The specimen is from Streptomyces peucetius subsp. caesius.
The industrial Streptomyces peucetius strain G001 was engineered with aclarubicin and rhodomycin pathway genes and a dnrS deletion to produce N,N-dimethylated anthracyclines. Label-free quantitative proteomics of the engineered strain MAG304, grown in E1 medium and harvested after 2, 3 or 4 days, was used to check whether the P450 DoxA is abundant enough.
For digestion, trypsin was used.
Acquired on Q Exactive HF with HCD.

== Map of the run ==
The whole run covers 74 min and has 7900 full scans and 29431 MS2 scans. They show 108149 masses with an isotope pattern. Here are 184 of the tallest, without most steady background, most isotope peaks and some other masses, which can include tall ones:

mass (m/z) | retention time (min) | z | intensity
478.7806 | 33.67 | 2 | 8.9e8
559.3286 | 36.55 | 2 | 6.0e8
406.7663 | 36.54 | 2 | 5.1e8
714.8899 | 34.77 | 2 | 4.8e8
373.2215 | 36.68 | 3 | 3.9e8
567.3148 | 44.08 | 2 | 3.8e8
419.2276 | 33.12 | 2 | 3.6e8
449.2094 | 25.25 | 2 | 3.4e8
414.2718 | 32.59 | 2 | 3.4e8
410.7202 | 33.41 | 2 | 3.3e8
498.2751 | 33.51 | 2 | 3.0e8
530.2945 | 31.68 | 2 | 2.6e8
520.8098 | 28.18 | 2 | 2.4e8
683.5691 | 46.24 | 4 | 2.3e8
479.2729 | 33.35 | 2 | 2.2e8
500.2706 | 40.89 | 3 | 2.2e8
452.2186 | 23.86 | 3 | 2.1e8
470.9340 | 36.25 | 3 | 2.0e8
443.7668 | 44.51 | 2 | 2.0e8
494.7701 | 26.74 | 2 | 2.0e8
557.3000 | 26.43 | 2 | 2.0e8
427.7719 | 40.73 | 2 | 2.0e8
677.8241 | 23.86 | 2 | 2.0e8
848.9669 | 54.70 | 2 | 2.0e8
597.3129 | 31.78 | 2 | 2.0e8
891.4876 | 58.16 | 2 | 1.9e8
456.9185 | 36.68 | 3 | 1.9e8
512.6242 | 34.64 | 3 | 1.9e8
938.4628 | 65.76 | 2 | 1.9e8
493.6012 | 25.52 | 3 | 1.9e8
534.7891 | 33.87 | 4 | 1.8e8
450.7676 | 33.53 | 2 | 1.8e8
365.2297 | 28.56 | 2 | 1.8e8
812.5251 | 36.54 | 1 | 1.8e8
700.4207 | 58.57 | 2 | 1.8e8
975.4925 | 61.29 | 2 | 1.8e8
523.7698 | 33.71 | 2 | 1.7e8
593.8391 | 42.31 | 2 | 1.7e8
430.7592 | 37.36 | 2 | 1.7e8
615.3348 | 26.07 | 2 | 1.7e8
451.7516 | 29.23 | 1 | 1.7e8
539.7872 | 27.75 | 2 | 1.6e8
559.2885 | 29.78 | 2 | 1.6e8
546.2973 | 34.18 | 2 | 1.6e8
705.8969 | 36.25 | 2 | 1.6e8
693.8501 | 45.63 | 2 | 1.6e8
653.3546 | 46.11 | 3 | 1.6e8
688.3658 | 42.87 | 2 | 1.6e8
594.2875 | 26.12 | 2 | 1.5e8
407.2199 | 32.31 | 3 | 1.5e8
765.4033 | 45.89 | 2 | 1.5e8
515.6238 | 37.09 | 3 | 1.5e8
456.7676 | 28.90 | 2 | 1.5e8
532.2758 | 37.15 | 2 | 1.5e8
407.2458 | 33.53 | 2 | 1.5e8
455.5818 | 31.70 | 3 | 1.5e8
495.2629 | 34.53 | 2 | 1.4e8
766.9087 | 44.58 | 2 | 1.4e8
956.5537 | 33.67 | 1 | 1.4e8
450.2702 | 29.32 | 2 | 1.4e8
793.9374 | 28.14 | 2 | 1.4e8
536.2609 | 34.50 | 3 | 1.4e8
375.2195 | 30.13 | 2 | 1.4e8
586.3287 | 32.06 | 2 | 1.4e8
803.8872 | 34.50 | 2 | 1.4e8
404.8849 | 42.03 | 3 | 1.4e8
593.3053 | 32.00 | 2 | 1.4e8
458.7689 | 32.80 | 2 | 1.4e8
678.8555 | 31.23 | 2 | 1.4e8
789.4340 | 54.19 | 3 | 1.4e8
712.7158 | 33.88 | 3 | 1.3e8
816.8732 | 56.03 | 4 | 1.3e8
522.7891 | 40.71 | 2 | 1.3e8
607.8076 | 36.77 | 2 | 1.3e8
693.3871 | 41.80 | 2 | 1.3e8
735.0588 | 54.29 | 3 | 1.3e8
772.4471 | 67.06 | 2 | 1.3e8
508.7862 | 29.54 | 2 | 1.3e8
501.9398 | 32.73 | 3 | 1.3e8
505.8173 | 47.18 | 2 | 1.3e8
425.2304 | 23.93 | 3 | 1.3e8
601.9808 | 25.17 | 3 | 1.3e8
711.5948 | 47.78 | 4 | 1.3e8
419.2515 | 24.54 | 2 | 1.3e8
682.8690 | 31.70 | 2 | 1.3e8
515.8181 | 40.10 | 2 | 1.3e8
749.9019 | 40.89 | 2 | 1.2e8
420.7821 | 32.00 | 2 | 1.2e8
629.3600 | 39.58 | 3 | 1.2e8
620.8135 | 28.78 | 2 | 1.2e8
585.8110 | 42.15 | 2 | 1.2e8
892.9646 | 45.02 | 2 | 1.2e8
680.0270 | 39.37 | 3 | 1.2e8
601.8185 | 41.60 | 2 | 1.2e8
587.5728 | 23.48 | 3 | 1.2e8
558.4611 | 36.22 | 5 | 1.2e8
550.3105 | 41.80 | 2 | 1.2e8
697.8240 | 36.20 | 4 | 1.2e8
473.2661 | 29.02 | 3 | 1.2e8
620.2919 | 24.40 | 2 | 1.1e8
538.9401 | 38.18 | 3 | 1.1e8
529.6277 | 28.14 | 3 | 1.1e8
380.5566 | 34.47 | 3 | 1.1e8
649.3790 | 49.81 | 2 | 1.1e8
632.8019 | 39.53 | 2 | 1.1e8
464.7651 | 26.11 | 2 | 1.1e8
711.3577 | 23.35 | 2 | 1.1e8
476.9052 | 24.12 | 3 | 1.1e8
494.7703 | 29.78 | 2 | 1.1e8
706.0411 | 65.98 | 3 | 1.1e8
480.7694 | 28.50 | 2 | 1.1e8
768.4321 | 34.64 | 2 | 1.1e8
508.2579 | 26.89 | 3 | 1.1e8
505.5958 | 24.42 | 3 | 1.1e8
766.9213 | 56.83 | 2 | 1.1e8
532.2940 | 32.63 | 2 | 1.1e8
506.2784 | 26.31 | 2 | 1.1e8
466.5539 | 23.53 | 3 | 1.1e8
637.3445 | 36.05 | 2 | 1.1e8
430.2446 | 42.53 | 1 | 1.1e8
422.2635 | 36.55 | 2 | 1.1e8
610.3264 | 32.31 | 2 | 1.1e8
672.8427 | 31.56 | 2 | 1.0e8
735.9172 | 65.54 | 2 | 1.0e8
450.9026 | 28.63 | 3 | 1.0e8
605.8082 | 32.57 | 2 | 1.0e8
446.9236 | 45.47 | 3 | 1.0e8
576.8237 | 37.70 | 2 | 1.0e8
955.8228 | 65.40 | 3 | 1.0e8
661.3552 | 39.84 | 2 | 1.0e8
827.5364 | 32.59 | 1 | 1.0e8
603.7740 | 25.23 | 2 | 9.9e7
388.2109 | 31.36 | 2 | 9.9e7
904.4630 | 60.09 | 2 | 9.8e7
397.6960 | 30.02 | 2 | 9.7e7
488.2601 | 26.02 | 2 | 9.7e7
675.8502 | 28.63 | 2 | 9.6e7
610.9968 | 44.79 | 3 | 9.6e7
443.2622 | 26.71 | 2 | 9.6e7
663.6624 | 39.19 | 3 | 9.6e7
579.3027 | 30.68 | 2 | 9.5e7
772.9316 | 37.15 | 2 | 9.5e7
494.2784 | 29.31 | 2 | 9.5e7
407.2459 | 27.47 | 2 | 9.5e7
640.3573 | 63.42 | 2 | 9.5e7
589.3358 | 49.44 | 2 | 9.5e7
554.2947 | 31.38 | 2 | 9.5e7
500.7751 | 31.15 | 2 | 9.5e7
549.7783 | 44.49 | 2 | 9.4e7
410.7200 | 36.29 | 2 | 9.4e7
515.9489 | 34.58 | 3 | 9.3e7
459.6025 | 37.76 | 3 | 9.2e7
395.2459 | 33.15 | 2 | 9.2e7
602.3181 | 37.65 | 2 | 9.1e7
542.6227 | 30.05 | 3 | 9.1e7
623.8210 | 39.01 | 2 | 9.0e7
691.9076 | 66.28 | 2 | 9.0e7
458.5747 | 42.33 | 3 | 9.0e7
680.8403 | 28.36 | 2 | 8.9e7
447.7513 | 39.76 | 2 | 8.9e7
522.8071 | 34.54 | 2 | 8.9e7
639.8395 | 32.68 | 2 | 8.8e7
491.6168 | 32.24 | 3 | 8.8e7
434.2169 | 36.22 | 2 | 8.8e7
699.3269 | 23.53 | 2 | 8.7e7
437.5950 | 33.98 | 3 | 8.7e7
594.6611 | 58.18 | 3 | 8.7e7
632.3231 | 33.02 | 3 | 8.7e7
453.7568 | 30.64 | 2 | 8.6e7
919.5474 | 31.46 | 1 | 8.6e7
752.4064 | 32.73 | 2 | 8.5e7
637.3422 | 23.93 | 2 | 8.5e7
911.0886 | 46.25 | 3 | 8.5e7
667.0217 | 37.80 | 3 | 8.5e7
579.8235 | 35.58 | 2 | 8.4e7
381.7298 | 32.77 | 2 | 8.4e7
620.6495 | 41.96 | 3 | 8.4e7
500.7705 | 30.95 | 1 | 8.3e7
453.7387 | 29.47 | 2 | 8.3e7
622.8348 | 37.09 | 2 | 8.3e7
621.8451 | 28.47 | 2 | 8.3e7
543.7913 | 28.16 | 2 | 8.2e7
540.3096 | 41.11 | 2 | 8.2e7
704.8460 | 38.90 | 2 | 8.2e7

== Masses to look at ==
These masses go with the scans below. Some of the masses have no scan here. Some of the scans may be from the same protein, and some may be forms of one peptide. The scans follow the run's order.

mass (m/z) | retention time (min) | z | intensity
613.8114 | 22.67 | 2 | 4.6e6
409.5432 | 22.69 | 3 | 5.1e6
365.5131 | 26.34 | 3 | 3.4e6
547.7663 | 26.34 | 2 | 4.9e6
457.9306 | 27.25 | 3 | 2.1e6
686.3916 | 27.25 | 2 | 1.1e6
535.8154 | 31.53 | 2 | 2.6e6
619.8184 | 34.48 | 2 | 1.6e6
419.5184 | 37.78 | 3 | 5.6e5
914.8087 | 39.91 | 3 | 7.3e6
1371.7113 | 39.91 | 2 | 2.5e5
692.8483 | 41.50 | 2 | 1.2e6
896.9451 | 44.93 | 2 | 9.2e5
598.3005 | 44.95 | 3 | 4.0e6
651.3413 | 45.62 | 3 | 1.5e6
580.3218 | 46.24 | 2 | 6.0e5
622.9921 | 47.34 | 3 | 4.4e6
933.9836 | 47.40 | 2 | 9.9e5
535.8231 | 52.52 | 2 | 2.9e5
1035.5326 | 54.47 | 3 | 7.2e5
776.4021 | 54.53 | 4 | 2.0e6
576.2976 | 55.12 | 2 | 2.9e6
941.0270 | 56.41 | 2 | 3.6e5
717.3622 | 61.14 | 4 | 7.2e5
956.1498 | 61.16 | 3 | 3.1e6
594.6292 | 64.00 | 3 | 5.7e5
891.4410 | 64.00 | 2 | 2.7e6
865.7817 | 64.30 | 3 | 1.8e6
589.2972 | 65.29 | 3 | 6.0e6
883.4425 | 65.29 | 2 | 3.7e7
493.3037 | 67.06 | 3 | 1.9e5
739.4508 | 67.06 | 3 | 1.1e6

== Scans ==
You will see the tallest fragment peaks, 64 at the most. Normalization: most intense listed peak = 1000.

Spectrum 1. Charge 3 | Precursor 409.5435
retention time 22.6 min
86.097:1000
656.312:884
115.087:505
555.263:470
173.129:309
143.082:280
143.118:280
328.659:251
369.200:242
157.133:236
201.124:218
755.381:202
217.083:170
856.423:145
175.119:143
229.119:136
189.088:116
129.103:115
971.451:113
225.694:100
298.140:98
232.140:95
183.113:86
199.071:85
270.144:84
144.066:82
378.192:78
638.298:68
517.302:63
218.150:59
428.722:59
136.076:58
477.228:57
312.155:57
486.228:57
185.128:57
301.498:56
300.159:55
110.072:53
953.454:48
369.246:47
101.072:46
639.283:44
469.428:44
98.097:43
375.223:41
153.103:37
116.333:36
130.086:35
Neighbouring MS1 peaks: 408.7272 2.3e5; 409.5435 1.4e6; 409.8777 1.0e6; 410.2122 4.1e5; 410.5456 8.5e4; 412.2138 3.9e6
Ion assignments: 175.119 (y1 +R); 232.140 (y2 +G); 369.200 (y3 +H); 555.263 (y5 +GE); 656.312 (y6 +T); 328.659 (y6++); 755.381 (y7 +V); 378.192 (y7++); 856.423 (y8 +T); 428.722 (y8++); 971.451 (y9 +D); 486.228 (y9++); 143.082 (b2 +AA); 638.298 (y6-H2O); 639.283 (y6-NH3); 953.454 (y9-H2O); 477.228 (y9-H2O++); 115.087 (a2); 157.133 (int AI-CO); 173.129 (int TV-CO); 183.113 (int TV-H2O); 185.128 (int AI); 189.088 (int DT-CO); 199.071 (int DT-H2O); 201.124 (int TV); 217.083 (int DT); 229.119 (int ID); 86.097 (immonium L/I); 110.072 (immonium H)
Best candidate: AAIDTVTGEHGR
Reliability: 0.99

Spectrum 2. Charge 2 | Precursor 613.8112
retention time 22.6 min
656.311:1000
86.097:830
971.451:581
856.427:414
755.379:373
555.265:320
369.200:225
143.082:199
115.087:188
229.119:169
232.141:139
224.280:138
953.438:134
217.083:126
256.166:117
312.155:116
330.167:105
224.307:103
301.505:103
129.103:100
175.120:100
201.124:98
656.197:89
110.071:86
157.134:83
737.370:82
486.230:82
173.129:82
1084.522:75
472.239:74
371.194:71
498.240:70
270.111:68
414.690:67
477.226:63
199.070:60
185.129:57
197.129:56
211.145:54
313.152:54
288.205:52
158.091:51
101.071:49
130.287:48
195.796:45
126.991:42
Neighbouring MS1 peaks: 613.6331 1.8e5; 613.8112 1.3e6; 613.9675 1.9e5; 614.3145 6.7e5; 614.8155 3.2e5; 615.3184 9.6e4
Same neutral mass as scan 1, in a different charge state and at about the same time. Recurring here: scan 1's y2, y3, y5, y6, y7, y8, y9 and y9++.
Ion assignments: 175.120 (y1 +R); 232.141 (y2 +G); 369.200 (y3 +H); 498.240 (y4 +E); 555.265 (y5 +G); 656.311 (y6 +T); 755.379 (y7 +V); 856.427 (y8 +T); 971.451 (y9 +D); 486.230 (y9++); 1084.522 (y10 +I); 143.082 (b2 +AA); 256.166 (b3 +I); 371.194 (b4 +D); 472.239 (b5 +T); 158.091 (y1-NH3); 737.370 (y7-H2O); 953.438 (y9-H2O); 477.226 (y9-H2O++); 115.087 (a2); 157.134 (int AI-CO); 173.129 (int TV-CO); 185.129 (int AI); 199.070 (int DT-H2O); 201.124 (int TV); 217.083 (int DT); 229.119 (int ID); 312.155 (int IDT-H2O); 330.167 (int IDT); 86.097 (immonium L/I); 110.071 (immonium H)
Best candidate: AAIDTVTGEHGR
Reliability: 0.99

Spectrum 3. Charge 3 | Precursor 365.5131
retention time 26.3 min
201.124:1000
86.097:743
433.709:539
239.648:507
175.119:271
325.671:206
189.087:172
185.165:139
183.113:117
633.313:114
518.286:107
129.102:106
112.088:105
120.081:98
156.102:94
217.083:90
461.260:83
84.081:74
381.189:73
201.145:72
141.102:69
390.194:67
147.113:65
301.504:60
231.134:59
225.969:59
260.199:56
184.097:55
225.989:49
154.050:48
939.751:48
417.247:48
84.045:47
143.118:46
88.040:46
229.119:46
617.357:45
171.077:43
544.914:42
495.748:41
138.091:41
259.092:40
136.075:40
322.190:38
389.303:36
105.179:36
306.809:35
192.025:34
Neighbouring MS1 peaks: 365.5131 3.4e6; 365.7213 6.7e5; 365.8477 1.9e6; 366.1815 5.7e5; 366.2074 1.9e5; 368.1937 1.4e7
Ion assignments: 175.119 (y1 +R); 239.648 (y3++ +FR); 325.671 (y5++ +GD); 390.194 (y6++ +E); 433.709 (y7++ +S); 229.119 (b2 +DL); 461.260 (y3-NH3); 231.134 (y3-NH3++); 633.313 (y5-NH3); 381.189 (y6-H2O++); 88.040 (a1); 201.124 (a2); 189.087 (int SE-CO); 217.083 (int SE); 84.045 (immonium E-H2O); 86.097 (immonium L/I); 112.088 (immonium R-NH3); 120.081 (immonium F)
Best candidate: DLSEGDFRR
Reliability: 0.99

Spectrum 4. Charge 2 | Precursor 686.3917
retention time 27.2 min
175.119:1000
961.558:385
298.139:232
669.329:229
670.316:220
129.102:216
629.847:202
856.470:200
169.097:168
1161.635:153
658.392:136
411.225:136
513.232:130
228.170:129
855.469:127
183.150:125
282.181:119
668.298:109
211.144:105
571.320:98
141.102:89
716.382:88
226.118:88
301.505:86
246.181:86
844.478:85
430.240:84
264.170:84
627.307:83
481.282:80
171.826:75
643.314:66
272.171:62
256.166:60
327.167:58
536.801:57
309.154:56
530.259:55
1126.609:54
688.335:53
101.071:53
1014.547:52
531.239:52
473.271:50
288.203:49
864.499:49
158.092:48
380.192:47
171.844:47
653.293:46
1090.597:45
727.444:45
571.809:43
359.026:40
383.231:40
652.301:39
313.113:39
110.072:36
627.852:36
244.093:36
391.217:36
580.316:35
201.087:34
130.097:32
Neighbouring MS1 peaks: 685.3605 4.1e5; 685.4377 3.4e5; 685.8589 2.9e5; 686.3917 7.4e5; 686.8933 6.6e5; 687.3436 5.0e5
Ion assignments: 246.181 (y2 +KV); 727.444 (y6); 864.499 (y7 +H); 961.558 (y8 +P); 481.282 (y8++); 1090.597 (y9 +E); 1161.635 (y10 +A); 629.847 (y11++ +P); 211.144 (b2 +LP); 282.181 (b3 +A); 411.225 (b4 +E); 1126.609 (b10); 627.852 (b11++ +K); 228.170 (y2-H2O); 536.801 (y9-H2O++); 264.170 (b3-H2O); 183.150 (a2); 383.231 (a4); 298.139 (int PAE); 391.217 (int PHR); 716.382 (int PHRPLD); 110.072 (immonium H)
Best candidate: LPAEPHRPLDKV
Reliability: 0.99

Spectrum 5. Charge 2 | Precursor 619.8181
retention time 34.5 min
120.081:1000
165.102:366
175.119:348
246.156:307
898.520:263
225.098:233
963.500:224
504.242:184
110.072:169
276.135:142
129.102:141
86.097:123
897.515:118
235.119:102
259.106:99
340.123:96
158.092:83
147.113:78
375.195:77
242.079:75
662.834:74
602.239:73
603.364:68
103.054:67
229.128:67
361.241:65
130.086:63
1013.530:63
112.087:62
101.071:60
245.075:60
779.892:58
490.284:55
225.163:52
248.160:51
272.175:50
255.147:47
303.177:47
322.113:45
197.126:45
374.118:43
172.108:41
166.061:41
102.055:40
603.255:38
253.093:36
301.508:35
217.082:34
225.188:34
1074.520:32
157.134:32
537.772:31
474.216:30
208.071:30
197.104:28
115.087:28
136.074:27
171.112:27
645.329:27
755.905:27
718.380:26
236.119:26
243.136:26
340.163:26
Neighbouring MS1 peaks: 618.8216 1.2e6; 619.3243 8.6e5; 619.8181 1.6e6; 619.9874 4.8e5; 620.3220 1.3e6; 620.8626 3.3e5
Ion assignments: 147.113 (y1 +K); 248.160 (y2 +T); 361.241 (y3 +L); 490.284 (y4 +E); 603.364 (y5 +I); 963.500 (y9); 276.135 (b2 +FQ); 129.102 (y1-H2O); 130.086 (y1-NH3); 537.772 (y10-NH3++); 259.106 (b2-NH3); 1074.520 (b10-H2O); 86.097 (immonium L/I); 101.071 (immonium Q); 102.055 (immonium E); 120.081 (immonium F)
Best candidate: FQGSTDIELTK
Reliability: 0.99

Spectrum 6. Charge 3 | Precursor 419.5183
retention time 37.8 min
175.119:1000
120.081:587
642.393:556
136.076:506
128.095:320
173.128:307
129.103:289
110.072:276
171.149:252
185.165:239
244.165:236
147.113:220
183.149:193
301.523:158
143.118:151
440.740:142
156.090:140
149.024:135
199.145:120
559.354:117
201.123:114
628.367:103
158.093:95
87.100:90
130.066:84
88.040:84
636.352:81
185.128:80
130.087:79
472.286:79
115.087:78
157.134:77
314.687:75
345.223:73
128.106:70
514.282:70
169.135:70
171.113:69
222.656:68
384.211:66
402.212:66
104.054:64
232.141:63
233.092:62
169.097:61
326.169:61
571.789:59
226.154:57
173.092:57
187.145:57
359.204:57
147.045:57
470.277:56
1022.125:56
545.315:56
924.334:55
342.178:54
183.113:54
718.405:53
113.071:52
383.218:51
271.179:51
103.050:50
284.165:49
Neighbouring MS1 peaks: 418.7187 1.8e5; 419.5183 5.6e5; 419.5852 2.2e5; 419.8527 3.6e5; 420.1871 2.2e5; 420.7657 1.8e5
Ion assignments: -
Best candidate: no confident match

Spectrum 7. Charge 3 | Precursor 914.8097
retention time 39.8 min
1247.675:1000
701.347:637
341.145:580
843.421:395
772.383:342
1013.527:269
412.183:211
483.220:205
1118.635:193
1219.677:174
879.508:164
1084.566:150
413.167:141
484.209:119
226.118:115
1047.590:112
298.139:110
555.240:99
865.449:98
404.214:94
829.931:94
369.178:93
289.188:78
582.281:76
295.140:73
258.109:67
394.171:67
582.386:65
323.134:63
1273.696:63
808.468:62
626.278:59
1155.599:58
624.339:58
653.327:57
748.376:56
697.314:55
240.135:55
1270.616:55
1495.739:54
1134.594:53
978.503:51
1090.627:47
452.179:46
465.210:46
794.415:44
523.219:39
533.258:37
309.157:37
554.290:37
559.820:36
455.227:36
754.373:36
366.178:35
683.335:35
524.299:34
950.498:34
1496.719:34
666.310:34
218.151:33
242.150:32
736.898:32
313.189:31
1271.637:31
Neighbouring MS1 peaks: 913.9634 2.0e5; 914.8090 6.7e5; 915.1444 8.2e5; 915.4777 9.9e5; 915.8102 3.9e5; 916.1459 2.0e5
Ion assignments: 218.151 (y2 +AK); 289.188 (y3 +A); 404.214 (y4 +D); 533.258 (y5 +E); 701.347 (y7 +PA); 772.383 (y8 +A); 843.421 (y9 +A); 1013.527 (y11 +VA); 1084.566 (y12 +A); 1155.599 (y13 +A); 1270.616 (y14 +D); 1495.739 (y17 +PGA); 748.376 (y17++); 808.468 (b8); 879.508 (b9 +A); 1047.590 (b11 +PA); 524.299 (b11++); 1118.635 (b12 +A); 559.820 (b12++); 1247.675 (b13 +E); 624.339 (b13++); 736.898 (b16++ +PGA); 794.415 (b17++ +D); 829.931 (b18++ +A); 865.449 (b19++ +A); 950.498 (b21++ +VA); 683.335 (y7-H2O); 754.373 (y8-H2O); 1219.677 (a13); 226.118 (int PGA); 240.135 (int APA); 242.150 (int AAV); 258.109 (int ADA); 298.139 (int PEA); 313.189 (int GVGV); 341.145 (int PGAD); 369.178 (int EAPA); 412.183 (int PGADA); 413.167 (int PAED); 483.220 (int PGADAA); 555.240 (int PAEDAA)
Best candidate: LGVGVRPEAPAAEPGADAAVAAAPAEDAAK
Reliability: 0.99

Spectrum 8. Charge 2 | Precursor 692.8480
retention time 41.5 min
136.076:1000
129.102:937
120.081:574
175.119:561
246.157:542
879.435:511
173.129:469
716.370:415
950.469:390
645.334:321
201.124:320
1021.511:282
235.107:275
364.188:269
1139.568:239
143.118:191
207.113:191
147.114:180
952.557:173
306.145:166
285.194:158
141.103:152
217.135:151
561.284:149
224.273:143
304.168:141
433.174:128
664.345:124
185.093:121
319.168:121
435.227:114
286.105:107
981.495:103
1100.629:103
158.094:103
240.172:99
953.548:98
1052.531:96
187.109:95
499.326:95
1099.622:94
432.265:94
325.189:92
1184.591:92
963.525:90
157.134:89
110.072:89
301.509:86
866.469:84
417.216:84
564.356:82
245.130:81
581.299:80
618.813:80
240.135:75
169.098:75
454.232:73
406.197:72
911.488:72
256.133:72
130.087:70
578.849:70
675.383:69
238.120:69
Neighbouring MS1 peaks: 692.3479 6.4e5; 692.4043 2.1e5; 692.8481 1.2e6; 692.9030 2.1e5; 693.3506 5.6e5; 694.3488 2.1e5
Ion assignments: 175.119 (y1 +R); 246.157 (y2 +A); 645.334 (y6); 716.370 (y7 +A); 879.435 (y8 +Y); 950.469 (y9 +A); 1021.511 (y10 +A); 201.124 (b2 +SL); 364.188 (b3 +Y); 435.227 (b4 +A); 158.094 (y1-NH3); 417.216 (b4-H2O); 173.129 (a2); 207.113 (int YA-CO); 235.107 (int YA); 306.145 (int YAA); 136.076 (immonium Y)
Best candidate: SLYAAYAGNLDAR
Reliability: 0.99

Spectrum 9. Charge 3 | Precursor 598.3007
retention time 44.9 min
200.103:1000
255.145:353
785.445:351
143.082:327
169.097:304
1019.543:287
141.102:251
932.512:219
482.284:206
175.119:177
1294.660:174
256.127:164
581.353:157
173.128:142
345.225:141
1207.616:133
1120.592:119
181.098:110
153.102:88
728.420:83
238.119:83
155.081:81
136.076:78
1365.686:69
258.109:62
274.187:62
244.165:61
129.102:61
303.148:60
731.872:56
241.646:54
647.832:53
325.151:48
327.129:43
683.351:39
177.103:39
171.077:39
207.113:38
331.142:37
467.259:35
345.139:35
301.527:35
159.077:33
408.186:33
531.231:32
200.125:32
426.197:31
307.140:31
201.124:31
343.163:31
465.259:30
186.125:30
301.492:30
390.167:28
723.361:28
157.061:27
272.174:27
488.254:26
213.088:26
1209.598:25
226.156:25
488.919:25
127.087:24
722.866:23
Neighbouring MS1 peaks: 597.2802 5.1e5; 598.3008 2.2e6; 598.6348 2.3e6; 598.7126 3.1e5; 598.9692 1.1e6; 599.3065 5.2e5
Ion assignments: 175.119 (y1 +R); 274.187 (y2 +V); 345.225 (y3 +A); 482.284 (y4 +H); 241.646 (y4++); 581.353 (y5 +V); 728.420 (y6 +F); 785.445 (y7 +G); 932.512 (y8 +F); 1019.543 (y9 +S); 1120.592 (y10 +T); 1207.616 (y11 +S); 1294.660 (y12 +S); 647.832 (y12++); 1365.686 (y13 +A); 683.351 (y13++); 731.872 (y14++ +P); 143.082 (b2 +AA); 200.103 (b3 +G); 331.142 (b4 +M); 465.259 (y4-NH3); 722.866 (y14-H2O++); 723.361 (y14-NH3++); 303.148 (a4); 141.102 (int PA-CO); 159.077 (int AS); 169.097 (int PA); 343.163 (int PASS)
Best candidate: AAGMPASSTSFGFVHAVR
Reliability: 0.99

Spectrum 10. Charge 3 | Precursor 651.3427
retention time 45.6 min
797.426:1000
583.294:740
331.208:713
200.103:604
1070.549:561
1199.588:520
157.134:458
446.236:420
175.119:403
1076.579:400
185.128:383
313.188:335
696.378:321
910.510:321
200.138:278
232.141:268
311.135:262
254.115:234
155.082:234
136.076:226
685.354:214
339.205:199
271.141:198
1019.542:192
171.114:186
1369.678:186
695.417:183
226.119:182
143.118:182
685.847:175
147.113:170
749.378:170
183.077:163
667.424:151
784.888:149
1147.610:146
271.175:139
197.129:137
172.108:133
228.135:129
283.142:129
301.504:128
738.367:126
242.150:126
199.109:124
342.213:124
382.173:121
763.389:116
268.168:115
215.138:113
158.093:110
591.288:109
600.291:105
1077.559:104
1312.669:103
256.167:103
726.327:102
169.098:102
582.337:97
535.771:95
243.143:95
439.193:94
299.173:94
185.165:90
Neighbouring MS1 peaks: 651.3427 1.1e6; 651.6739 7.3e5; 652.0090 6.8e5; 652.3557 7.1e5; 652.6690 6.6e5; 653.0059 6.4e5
Ion assignments: 175.119 (y1 +R); 232.141 (y2 +G); 331.208 (y3 +V); 446.236 (y4 +D); 583.294 (y5 +H); 696.378 (y6 +L); 797.426 (y7 +T); 910.510 (y8 +I); 1070.549 (y9 +C(+57.02)); 535.771 (y9++); 1199.588 (y10 +E); 600.291 (y10++); 1312.669 (y11 +L); 1369.678 (y12 +G); 685.354 (y12++); 749.378 (y14++ +GA); 784.888 (y15++ +A); 185.128 (b2 +LA); 313.188 (b3 +Q); 158.093 (y1-NH3); 283.142 (y5-H2O++); 591.288 (y10-H2O++); 157.134 (a2); 143.118 (int GL-CO); 171.114 (int GL); 172.108 (int AQ-CO); 197.129 (int IT-H2O); 200.103 (int AQ); 215.138 (int IT); 242.150 (int AGL); 271.141 (int AQA); 299.173 (int GAGL)
Best candidate: LAQAAGAGLEC(+57.02)ITLHDVGR
Reliability: 0.99

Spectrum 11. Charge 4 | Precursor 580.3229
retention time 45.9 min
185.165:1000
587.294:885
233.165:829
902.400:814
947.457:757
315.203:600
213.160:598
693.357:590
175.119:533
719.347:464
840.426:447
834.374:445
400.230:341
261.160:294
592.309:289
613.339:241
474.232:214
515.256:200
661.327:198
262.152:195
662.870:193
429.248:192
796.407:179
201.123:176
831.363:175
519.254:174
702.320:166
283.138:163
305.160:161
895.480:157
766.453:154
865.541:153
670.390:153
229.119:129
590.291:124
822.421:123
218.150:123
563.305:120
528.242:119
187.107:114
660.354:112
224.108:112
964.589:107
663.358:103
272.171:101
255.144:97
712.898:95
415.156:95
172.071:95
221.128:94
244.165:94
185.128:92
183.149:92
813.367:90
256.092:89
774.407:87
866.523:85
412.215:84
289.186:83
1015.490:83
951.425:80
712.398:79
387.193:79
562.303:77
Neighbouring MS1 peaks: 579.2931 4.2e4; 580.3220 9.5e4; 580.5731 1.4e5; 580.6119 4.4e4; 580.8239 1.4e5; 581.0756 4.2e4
Ion assignments: 175.119 (y1 +R); 613.339 (y12++); 662.870 (y13++ +V); 712.398 (y14++ +V); 796.407 (b7); 895.480 (b8 +V); 429.248 (y4-NH3); 712.898 (y14++ isotope)
Best candidate: SPRPTWAVVVGSPDRPGLATVR
Reliability: 0.60

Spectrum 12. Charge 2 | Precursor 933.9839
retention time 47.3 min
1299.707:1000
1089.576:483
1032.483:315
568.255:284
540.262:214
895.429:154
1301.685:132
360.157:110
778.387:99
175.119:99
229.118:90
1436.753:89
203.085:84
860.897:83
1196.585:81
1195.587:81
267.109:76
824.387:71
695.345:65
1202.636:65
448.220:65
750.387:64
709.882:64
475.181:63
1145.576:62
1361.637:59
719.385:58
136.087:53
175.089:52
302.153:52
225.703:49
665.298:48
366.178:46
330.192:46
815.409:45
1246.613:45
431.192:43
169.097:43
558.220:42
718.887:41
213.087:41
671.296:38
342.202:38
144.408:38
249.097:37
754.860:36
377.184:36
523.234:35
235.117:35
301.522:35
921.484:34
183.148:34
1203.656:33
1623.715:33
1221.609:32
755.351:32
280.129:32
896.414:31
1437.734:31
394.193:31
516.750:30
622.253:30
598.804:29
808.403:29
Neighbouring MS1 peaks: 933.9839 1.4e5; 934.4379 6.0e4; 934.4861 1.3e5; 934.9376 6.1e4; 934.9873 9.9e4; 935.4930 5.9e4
Ion assignments: 175.119 (y1 +R); 921.484 (y9); 1089.576 (y11 +PA); 1202.636 (y12 +I); 1299.707 (y13 +P); 1436.753 (y14 +H); 718.887 (y14++); 203.085 (b2 +AM); 302.153 (b3 +V); 431.192 (b4 +E); 568.255 (b5 +H); 665.298 (b6 +P); 778.387 (b7 +I); 709.882 (y14-H2O++); 175.089 (a2); 540.262 (a5); 169.097 (int PA); 229.118 (int VE); 235.117 (int HP); 249.097 (int EH-H2O); 267.109 (int EH); 366.178 (int VEH); 719.385 (y14++ isotope)
Best candidate: AMVEHPIPAMASITGSVR
Reliability: 0.90
Apparently also in the isolation window: FPDFDTIHAEYTGQRA, 2+, precursor 934.44. Ions: 360.157 (b3); 622.253 (b5); 695.345 (y6); 824.387 (y7); 895.429 (y8); 1032.483 (y9); 1145.576 (y10); 1246.613 (y11); 1361.637 (y12)

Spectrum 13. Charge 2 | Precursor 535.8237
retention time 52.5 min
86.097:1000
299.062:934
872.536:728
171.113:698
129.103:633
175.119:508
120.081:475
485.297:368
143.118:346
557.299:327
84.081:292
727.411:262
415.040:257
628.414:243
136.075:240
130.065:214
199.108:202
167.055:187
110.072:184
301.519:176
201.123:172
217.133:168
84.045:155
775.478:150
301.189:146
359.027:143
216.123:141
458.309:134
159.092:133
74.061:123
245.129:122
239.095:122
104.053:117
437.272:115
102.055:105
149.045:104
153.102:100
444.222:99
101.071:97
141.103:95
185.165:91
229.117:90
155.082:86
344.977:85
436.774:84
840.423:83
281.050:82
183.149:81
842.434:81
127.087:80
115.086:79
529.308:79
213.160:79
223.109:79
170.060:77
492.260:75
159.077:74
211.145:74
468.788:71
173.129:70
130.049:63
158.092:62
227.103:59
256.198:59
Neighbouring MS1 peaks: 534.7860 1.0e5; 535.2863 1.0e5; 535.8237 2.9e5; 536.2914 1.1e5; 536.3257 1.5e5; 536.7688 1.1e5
Ion assignments: 175.119 (y1 +R); 458.309 (y4 +AVL); 628.414 (y6 +AV); 775.478 (y7 +F); 872.536 (y8 +P); 436.774 (y8++); 485.297 (y9++ +P); 199.108 (b2 +TP); 158.092 (y1-NH3); 74.061 (a1); 171.113 (a2); 86.097 (immonium L/I); 120.081 (immonium F)
Best candidate: TPPFAVAVLR
Reliability: 0.95

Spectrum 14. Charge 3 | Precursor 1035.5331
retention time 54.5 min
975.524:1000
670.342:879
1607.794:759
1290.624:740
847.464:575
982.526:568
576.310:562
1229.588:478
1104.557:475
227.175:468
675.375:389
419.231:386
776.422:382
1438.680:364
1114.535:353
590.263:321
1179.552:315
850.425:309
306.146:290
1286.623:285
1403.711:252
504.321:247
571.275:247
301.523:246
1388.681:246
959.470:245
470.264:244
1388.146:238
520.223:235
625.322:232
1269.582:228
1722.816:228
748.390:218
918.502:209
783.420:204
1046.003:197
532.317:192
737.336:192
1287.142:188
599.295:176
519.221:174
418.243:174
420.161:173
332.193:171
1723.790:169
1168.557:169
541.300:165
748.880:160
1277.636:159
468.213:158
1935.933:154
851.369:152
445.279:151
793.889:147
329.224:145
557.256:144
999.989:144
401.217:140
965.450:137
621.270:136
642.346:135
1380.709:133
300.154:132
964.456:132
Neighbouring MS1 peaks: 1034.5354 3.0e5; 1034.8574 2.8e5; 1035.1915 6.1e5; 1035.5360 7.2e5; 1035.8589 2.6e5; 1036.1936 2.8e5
Ion assignments: 418.243 (y4); 576.310 (y6 +GT); 675.375 (y7 +V); 776.422 (y8 +T); 847.464 (y9 +A); 918.502 (y10 +A); 975.524 (y11 +G); 1104.557 (y12 +E); 1290.624 (y14 +GE); 1403.711 (y15 +L); 1607.794 (y17 +GF); 1722.816 (y18 +D); 1046.003 (y21++ +RPD); 1114.535 (y22++ +H); 1229.588 (y24++ +TE); 1388.146 (y27++ +GFL); 1438.680 (y28++ +T); 227.175 (b2 +LI); 532.317 (b5 +TGF); 1380.709 (b12); 748.390 (b13++ +D); 850.425 (b15++ +GF); 999.989 (b18++ +LGE); 401.217 (y4-NH3); 1277.636 (y25-NH3++); 300.154 (int LGE); 306.146 (int TGF); 419.231 (int ITGF)
Best candidate: LITGFLTEHRPDDGFLGEEGAATVGTSGVR with an M+2 precursor
Reliability: 0.90

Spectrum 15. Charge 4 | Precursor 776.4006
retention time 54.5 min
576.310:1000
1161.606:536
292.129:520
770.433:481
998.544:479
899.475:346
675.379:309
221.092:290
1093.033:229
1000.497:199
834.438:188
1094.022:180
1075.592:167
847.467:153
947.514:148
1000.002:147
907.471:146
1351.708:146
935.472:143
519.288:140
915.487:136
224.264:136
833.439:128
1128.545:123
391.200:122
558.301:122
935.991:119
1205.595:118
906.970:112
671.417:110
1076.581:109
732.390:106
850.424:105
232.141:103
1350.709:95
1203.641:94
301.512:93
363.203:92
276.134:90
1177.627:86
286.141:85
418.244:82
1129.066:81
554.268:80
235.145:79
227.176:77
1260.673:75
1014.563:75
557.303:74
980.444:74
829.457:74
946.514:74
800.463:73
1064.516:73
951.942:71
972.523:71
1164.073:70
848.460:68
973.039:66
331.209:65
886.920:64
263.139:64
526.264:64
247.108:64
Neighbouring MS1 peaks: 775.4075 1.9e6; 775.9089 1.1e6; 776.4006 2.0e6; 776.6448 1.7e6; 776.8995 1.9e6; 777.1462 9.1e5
Ion assignments: 331.209 (y3 +GVR); 418.244 (y4 +S); 519.288 (y5 +T); 576.310 (y6 +G); 675.379 (y7 +V); 847.467 (y9 +AT); 227.176 (b2 +LI); 850.424 (b15++); 906.970 (b16++ +L); 935.472 (b17++ +G); 1000.002 (b18++ +E); 1064.516 (b19++ +E); 1093.033 (b20++ +G); 1128.545 (b21++ +A); 1164.073 (b22++ +A); 558.301 (y6-H2O); 829.457 (y9-H2O); 1205.595 (b23-H2O++); 907.471 (b16++ isotope); 1000.497 (b18++ isotope)
Best candidate: LITGFLTEHRPDDGFLGEEGAATVGTSGVR
Reliability: 0.90

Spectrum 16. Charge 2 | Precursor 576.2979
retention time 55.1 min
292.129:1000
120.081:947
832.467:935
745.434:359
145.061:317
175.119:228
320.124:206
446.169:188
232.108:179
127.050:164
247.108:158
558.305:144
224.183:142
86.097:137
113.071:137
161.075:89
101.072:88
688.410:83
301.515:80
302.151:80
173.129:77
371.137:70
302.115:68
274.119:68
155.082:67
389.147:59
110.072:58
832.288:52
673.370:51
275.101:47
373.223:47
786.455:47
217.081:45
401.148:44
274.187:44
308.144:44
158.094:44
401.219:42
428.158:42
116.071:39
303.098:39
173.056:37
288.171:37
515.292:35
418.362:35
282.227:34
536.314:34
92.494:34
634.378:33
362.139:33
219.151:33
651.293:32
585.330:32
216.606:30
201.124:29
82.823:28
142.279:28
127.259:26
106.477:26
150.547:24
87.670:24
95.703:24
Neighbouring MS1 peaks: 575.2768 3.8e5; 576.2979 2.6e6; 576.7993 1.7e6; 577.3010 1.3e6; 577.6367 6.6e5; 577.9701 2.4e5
Ion assignments: -
Best candidate: none found

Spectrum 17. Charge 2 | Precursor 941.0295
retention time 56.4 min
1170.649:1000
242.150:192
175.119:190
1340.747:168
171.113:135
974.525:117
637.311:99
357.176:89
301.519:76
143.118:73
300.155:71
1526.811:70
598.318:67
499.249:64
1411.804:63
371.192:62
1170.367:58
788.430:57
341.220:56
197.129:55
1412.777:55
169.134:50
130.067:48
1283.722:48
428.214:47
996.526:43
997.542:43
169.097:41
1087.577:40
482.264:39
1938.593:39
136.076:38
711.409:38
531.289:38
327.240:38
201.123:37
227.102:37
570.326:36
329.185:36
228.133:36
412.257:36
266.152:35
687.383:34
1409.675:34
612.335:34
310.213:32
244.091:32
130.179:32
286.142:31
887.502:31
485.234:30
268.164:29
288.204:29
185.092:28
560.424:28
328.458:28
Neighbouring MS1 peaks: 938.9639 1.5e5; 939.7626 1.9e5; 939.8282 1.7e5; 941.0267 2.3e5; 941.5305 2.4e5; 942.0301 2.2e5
Ion assignments: 175.119 (y1 +R); 531.289 (y4 +QID); 687.383 (y6 +GV); 788.430 (y7 +T); 887.502 (y8 +V); 974.525 (y9 +S); 1170.649 (y11 +PV); 1283.722 (y12 +L); 1340.747 (y13 +G); 1411.804 (y14 +A); 1526.811 (y15 +D); 171.113 (b2 +VA); 242.150 (b3 +A); 598.318 (b7); 711.409 (b8 +L); 612.335 (y5-H2O); 143.118 (a2); 570.326 (a7); 169.134 (int PV-CO); 197.129 (int PV); 201.123 (int VT); 228.133 (int VQ); 244.091 (int DAG); 268.164 (int GLP); 300.155 (int ALD); 310.213 (int LPV); 341.220 (int VQI); 357.176 (int QID); 371.192 (int AALD)
Best candidate: VAALDAGLPVSVTGVQIDR
Reliability: 0.99

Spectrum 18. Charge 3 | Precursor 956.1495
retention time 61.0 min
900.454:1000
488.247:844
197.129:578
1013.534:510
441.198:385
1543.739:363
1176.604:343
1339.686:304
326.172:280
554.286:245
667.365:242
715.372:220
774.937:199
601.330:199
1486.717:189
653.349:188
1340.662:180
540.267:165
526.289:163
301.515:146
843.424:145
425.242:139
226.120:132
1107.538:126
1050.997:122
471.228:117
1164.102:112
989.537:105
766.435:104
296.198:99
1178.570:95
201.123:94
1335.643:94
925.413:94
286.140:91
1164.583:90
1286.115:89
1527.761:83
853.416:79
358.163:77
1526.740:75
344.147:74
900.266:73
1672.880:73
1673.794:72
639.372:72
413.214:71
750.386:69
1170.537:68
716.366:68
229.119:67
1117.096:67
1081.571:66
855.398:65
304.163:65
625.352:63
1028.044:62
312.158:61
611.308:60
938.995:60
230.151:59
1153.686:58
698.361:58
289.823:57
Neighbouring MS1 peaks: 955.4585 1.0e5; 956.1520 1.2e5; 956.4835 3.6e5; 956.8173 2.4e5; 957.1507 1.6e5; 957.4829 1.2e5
Ion assignments: 304.163 (y2 +ER); 488.247 (y4 +PS); 601.330 (y5 +L); 715.372 (y6 +N); 843.424 (y7 +Q); 900.454 (y8 +G); 1013.534 (y9 +L); 1176.604 (y10 +Y); 1339.686 (y11 +Y); 1486.717 (y12 +F); 1543.739 (y13 +G); 1050.997 (y18++); 1107.538 (y19++ +L); 1164.102 (y20++ +L); 1286.115 (y22++ +ED); 1335.643 (y23++ +V); 197.129 (b2 +VP); 296.198 (b3 +V); 425.242 (b4 +E); 540.267 (b5 +D); 653.349 (b6 +L); 766.435 (b7 +L); 1527.761 (b14); 471.228 (y4-NH3); 413.214 (y7-H2O++); 1526.740 (y13-NH3); 1178.570 (b11-NH3); 1673.794 (b15-NH3); 625.352 (a6); 201.123 (int VE-CO); 229.119 (int VE); 326.172 (int PVE); 344.147 (int VED); 358.163 (int EDL); 441.198 (int PVED); 554.286 (int PVEDL); 667.365 (int PVEDLL)
Best candidate: VPVEDLLGEENKGFYYLGQNLPSER
Reliability: 0.99

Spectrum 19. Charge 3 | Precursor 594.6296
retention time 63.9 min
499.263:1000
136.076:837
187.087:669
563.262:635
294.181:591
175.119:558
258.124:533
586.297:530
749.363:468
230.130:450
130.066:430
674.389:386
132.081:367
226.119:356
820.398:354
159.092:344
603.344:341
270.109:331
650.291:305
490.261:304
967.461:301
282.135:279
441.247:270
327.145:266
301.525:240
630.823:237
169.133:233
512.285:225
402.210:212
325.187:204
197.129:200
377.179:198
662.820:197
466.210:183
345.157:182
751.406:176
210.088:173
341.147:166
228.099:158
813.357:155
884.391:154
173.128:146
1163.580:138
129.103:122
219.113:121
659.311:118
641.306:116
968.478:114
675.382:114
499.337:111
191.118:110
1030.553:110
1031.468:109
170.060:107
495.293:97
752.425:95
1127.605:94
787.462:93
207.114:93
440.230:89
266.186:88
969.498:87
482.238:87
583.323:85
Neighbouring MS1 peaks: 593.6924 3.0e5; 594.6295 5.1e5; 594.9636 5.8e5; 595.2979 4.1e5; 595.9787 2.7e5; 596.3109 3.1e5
Ion assignments: 175.119 (y1 +R); 466.210 (y4 +GAM(+31.99)); 563.262 (y5 +P); 282.135 (y5++); 650.291 (y6 +S); 813.357 (y7 +Y); 884.391 (y8 +A); 1031.468 (y9 +F); 662.820 (y12++ +PPV); 258.124 (b2 +AW); 345.157 (b3 +S); 751.406 (b7); 327.145 (b3-H2O); 440.230 (b4-H2O); 230.130 (a2); 226.119 (int PGA); 294.181 (int PPV); 441.247 (int PPVF); 512.285 (int PPVFA); 136.076 (immonium Y); 159.092 (immonium W)
Best candidate: AWSLPPVFAYSPGAM(+31.99)R
Reliability: 0.85

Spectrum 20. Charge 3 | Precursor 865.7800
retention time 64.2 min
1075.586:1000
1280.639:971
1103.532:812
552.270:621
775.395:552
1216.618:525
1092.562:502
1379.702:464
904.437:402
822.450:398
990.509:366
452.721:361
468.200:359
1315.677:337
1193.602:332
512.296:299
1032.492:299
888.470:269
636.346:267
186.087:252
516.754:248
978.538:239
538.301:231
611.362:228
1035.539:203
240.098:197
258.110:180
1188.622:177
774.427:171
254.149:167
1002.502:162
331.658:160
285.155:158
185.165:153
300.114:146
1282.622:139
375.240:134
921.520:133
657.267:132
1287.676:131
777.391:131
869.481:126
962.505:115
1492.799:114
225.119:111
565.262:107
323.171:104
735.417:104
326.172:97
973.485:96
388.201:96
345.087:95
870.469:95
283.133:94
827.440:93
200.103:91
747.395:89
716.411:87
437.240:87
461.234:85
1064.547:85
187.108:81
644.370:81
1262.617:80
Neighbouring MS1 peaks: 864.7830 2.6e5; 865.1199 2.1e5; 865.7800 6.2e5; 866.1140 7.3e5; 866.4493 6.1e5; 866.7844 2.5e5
Ion assignments: 375.240 (y3 +TVR); 512.296 (y4 +H); 611.362 (y5 +V); 774.427 (y6 +Y); 888.470 (y7 +N); 1035.539 (y8 +F); 1092.562 (y9 +G); 1193.602 (y10 +T); 1280.639 (y11 +S); 1379.702 (y12 +V); 1492.799 (y13 +L); 300.114 (b2 +C(+39.99)R); 468.200 (b4 +PA); 565.262 (b5 +P); 283.133 (b5++); 331.658 (b6++ +P); 775.395 (b7 +L); 388.201 (b7++); 904.437 (b8 +E); 452.721 (b8++); 1032.492 (b9 +Q); 516.754 (b9++); 1103.532 (b10 +A); 552.270 (b10++); 1216.618 (b11 +L); 1315.677 (b12 +V); 870.469 (y7-H2O); 1262.617 (y11-H2O); 747.395 (a7); 1188.622 (a11); 187.108 (int VS); 200.103 (int QA); 240.098 (int EQ-H2O); 258.110 (int EQ); 437.240 (int PPLE)
Best candidate: C(+39.99)RPAPPLEQALVSTGFNYVHTVR
Reliability: 0.75

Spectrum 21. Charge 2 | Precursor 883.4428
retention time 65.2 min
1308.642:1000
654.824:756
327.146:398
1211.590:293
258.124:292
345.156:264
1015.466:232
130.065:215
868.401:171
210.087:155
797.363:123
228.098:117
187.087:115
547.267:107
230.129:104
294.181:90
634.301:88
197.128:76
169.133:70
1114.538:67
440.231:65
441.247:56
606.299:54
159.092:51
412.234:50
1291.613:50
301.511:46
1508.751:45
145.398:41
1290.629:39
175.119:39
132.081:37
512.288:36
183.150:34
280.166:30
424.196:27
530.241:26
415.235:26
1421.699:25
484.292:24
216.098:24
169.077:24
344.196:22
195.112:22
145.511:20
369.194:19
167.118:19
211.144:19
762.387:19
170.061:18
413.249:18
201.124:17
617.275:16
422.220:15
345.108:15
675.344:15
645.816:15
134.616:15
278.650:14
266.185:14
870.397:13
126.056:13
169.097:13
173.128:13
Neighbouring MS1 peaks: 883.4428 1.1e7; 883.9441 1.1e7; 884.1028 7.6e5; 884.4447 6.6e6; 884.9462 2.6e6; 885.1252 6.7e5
Relative to scan 19, this peptide measures about 16.00 Da lighter. The peaks in common include that scan's b2, b3 and y1. Moved by the same mass: scan 19's y5 to 547.267, y6 to 634.301, y7 to 797.363, y8 to 868.401, y9 to 1015.466.
Ion assignments: 175.119 (y1 +R); 547.267 (y5); 634.301 (y6 +S); 797.363 (y7 +Y); 868.401 (y8 +A); 1015.466 (y9 +F); 1114.538 (y10 +V); 1211.590 (y11 +P); 606.299 (y11++); 1308.642 (y12 +P); 654.824 (y12++); 1508.751 (y14 +SL); 258.124 (b2 +AW); 345.156 (b3 +S); 530.241 (y5-NH3); 617.275 (y6-NH3); 1290.629 (y12-H2O); 1291.613 (y12-NH3); 645.816 (y12-H2O++); 327.146 (b3-H2O); 440.231 (b4-H2O); 230.129 (a2); 167.118 (int PP-CO); 169.133 (int PV-CO); 173.128 (int SL-CO); 183.150 (int LP-CO); 195.112 (int PP); 197.128 (int PV); 201.124 (int SL); 211.144 (int LP); 294.181 (int PPV); 344.196 (int PVF); 415.235 (int PVFA); 512.288 (int PPVFA); 159.092 (immonium W)
Best candidate: AWSLPPVFAYSPGAM(+15.99)R
Reliability: 0.98

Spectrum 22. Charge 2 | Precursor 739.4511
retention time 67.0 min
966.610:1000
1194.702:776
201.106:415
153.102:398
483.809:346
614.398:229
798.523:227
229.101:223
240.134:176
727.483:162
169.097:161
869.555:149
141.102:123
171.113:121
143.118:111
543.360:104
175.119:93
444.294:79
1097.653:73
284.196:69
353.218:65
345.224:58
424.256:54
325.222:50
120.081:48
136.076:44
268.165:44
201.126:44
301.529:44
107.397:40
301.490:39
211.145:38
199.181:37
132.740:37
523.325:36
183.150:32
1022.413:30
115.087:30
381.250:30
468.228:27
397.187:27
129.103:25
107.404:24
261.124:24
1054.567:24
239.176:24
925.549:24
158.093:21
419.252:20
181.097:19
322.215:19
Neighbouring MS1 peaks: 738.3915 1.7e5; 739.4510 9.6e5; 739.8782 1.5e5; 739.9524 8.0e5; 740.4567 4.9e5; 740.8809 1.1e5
Ion assignments: 175.119 (y1 +R); 345.224 (y3 +GL); 444.294 (y4 +V); 543.360 (y5 +V); 614.398 (y6 +A); 727.483 (y7 +L); 798.523 (y8 +A); 869.555 (y9 +A); 966.610 (y10 +P); 483.809 (y10++); 1097.653 (y11 +M); 1194.702 (y12 +P); 171.113 (b2 +GL); 284.196 (b3 +I); 381.250 (b4 +P); 158.093 (y1-NH3); 153.102 (b2-H2O); 143.118 (a2); 141.102 (int PA-CO); 169.097 (int PA); 183.150 (int IP-CO); 201.106 (int PM-CO); 211.145 (int IP); 229.101 (int PM); 240.134 (int PAA); 353.218 (int PAAL); 424.256 (int PAALA); 468.228 (int PMPAA); 523.325 (int PAALAV)
Best candidate: GLIPMPAALAVVGLR
Reliability: 0.99

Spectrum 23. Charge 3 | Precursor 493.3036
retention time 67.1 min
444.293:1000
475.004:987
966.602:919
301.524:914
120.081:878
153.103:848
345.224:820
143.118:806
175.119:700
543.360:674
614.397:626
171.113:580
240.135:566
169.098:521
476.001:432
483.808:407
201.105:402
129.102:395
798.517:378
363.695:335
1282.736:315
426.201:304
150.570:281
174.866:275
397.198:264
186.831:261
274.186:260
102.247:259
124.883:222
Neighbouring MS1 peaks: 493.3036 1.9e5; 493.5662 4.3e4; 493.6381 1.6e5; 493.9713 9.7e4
The same neutral mass as scan 22, at another charge and at about the same time. Shared peaks include that scan's y1, y3, y4, y5, y6, y8, y10 and y10++.
Ion assignments: 175.119 (y1 +R); 345.224 (y3 +GL); 444.293 (y4 +V); 543.360 (y5 +V); 614.397 (y6 +A); 798.517 (y8 +AL); 966.602 (y10 +PA); 483.808 (y10++); 171.113 (b2 +GL); 153.103 (b2-H2O); 143.118 (a2); 169.098 (int PA); 240.135 (int PAA)
Best candidate: GLIPMPAALAVVGLR
Reliability: 0.99

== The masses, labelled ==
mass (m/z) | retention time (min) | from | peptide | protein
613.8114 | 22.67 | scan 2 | AAIDTVTGEHGR | -
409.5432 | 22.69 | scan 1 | AAIDTVTGEHGR | -
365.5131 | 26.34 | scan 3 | DLSEGDFRR | -
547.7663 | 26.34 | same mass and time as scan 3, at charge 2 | DLSEGDFRR | -
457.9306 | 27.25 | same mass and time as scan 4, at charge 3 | LPAEPHRPLDKV | -
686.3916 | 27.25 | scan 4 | LPAEPHRPLDKV | -
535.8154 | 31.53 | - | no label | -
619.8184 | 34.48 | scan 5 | FQGSTDIELTK | -
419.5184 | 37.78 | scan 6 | no label | -
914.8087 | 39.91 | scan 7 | LGVGVRPEAPAAEPGADAAVAAAPAEDAAK | -
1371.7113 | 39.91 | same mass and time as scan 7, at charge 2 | LGVGVRPEAPAAEPGADAAVAAAPAEDAAK | -
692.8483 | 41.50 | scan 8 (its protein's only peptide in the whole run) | SLYAAYAGNLDAR | Gamma-glutamylcyclotransferase (A0ABY6IDX2) (rests on one peptide)
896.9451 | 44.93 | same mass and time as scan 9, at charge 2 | AAGMPASSTSFGFVHAVR | -
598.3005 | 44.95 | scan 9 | AAGMPASSTSFGFVHAVR | -
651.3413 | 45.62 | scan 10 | LAQAAGAGLEC(+57.02)ITLHDVGR | -
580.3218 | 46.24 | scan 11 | SPRPTWAVVVGSPDRPGLATVR (uncertain) | -
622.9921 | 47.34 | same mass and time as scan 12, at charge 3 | AMVEHPIPAMASITGSVR | -
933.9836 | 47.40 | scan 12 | AMVEHPIPAMASITGSVR | -
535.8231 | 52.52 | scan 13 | TPPFAVAVLR | -
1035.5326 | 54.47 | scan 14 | LITGFLTEHRPDDGFLGEEGAATVGTSGVR with an M+2 precursor | Inositol-1-monophosphatase (A0ABY6ID34)
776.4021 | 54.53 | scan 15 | LITGFLTEHRPDDGFLGEEGAATVGTSGVR | Inositol-1-monophosphatase (A0ABY6ID34)
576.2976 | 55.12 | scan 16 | no label | -
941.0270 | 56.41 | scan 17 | VAALDAGLPVSVTGVQIDR | -
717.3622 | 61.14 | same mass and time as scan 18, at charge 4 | VPVEDLLGEENKGFYYLGQNLPSER | -
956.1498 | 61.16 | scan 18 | VPVEDLLGEENKGFYYLGQNLPSER | -
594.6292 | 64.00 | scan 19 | AWSLPPVFAYSPGAM(+31.99)R | -
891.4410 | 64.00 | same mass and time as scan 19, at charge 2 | AWSLPPVFAYSPGAM(+31.99)R | -
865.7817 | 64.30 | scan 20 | C(+39.99)RPAPPLEQALVSTGFNYVHTVR (uncertain) | Inositol-1-monophosphatase (A0ABY6ID34), if the peptide is right
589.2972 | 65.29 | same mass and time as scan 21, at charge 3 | AWSLPPVFAYSPGAM(+15.99)R | -
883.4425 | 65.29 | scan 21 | AWSLPPVFAYSPGAM(+15.99)R | -
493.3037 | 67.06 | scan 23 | GLIPMPAALAVVGLR | -
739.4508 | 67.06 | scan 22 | GLIPMPAALAVVGLR | -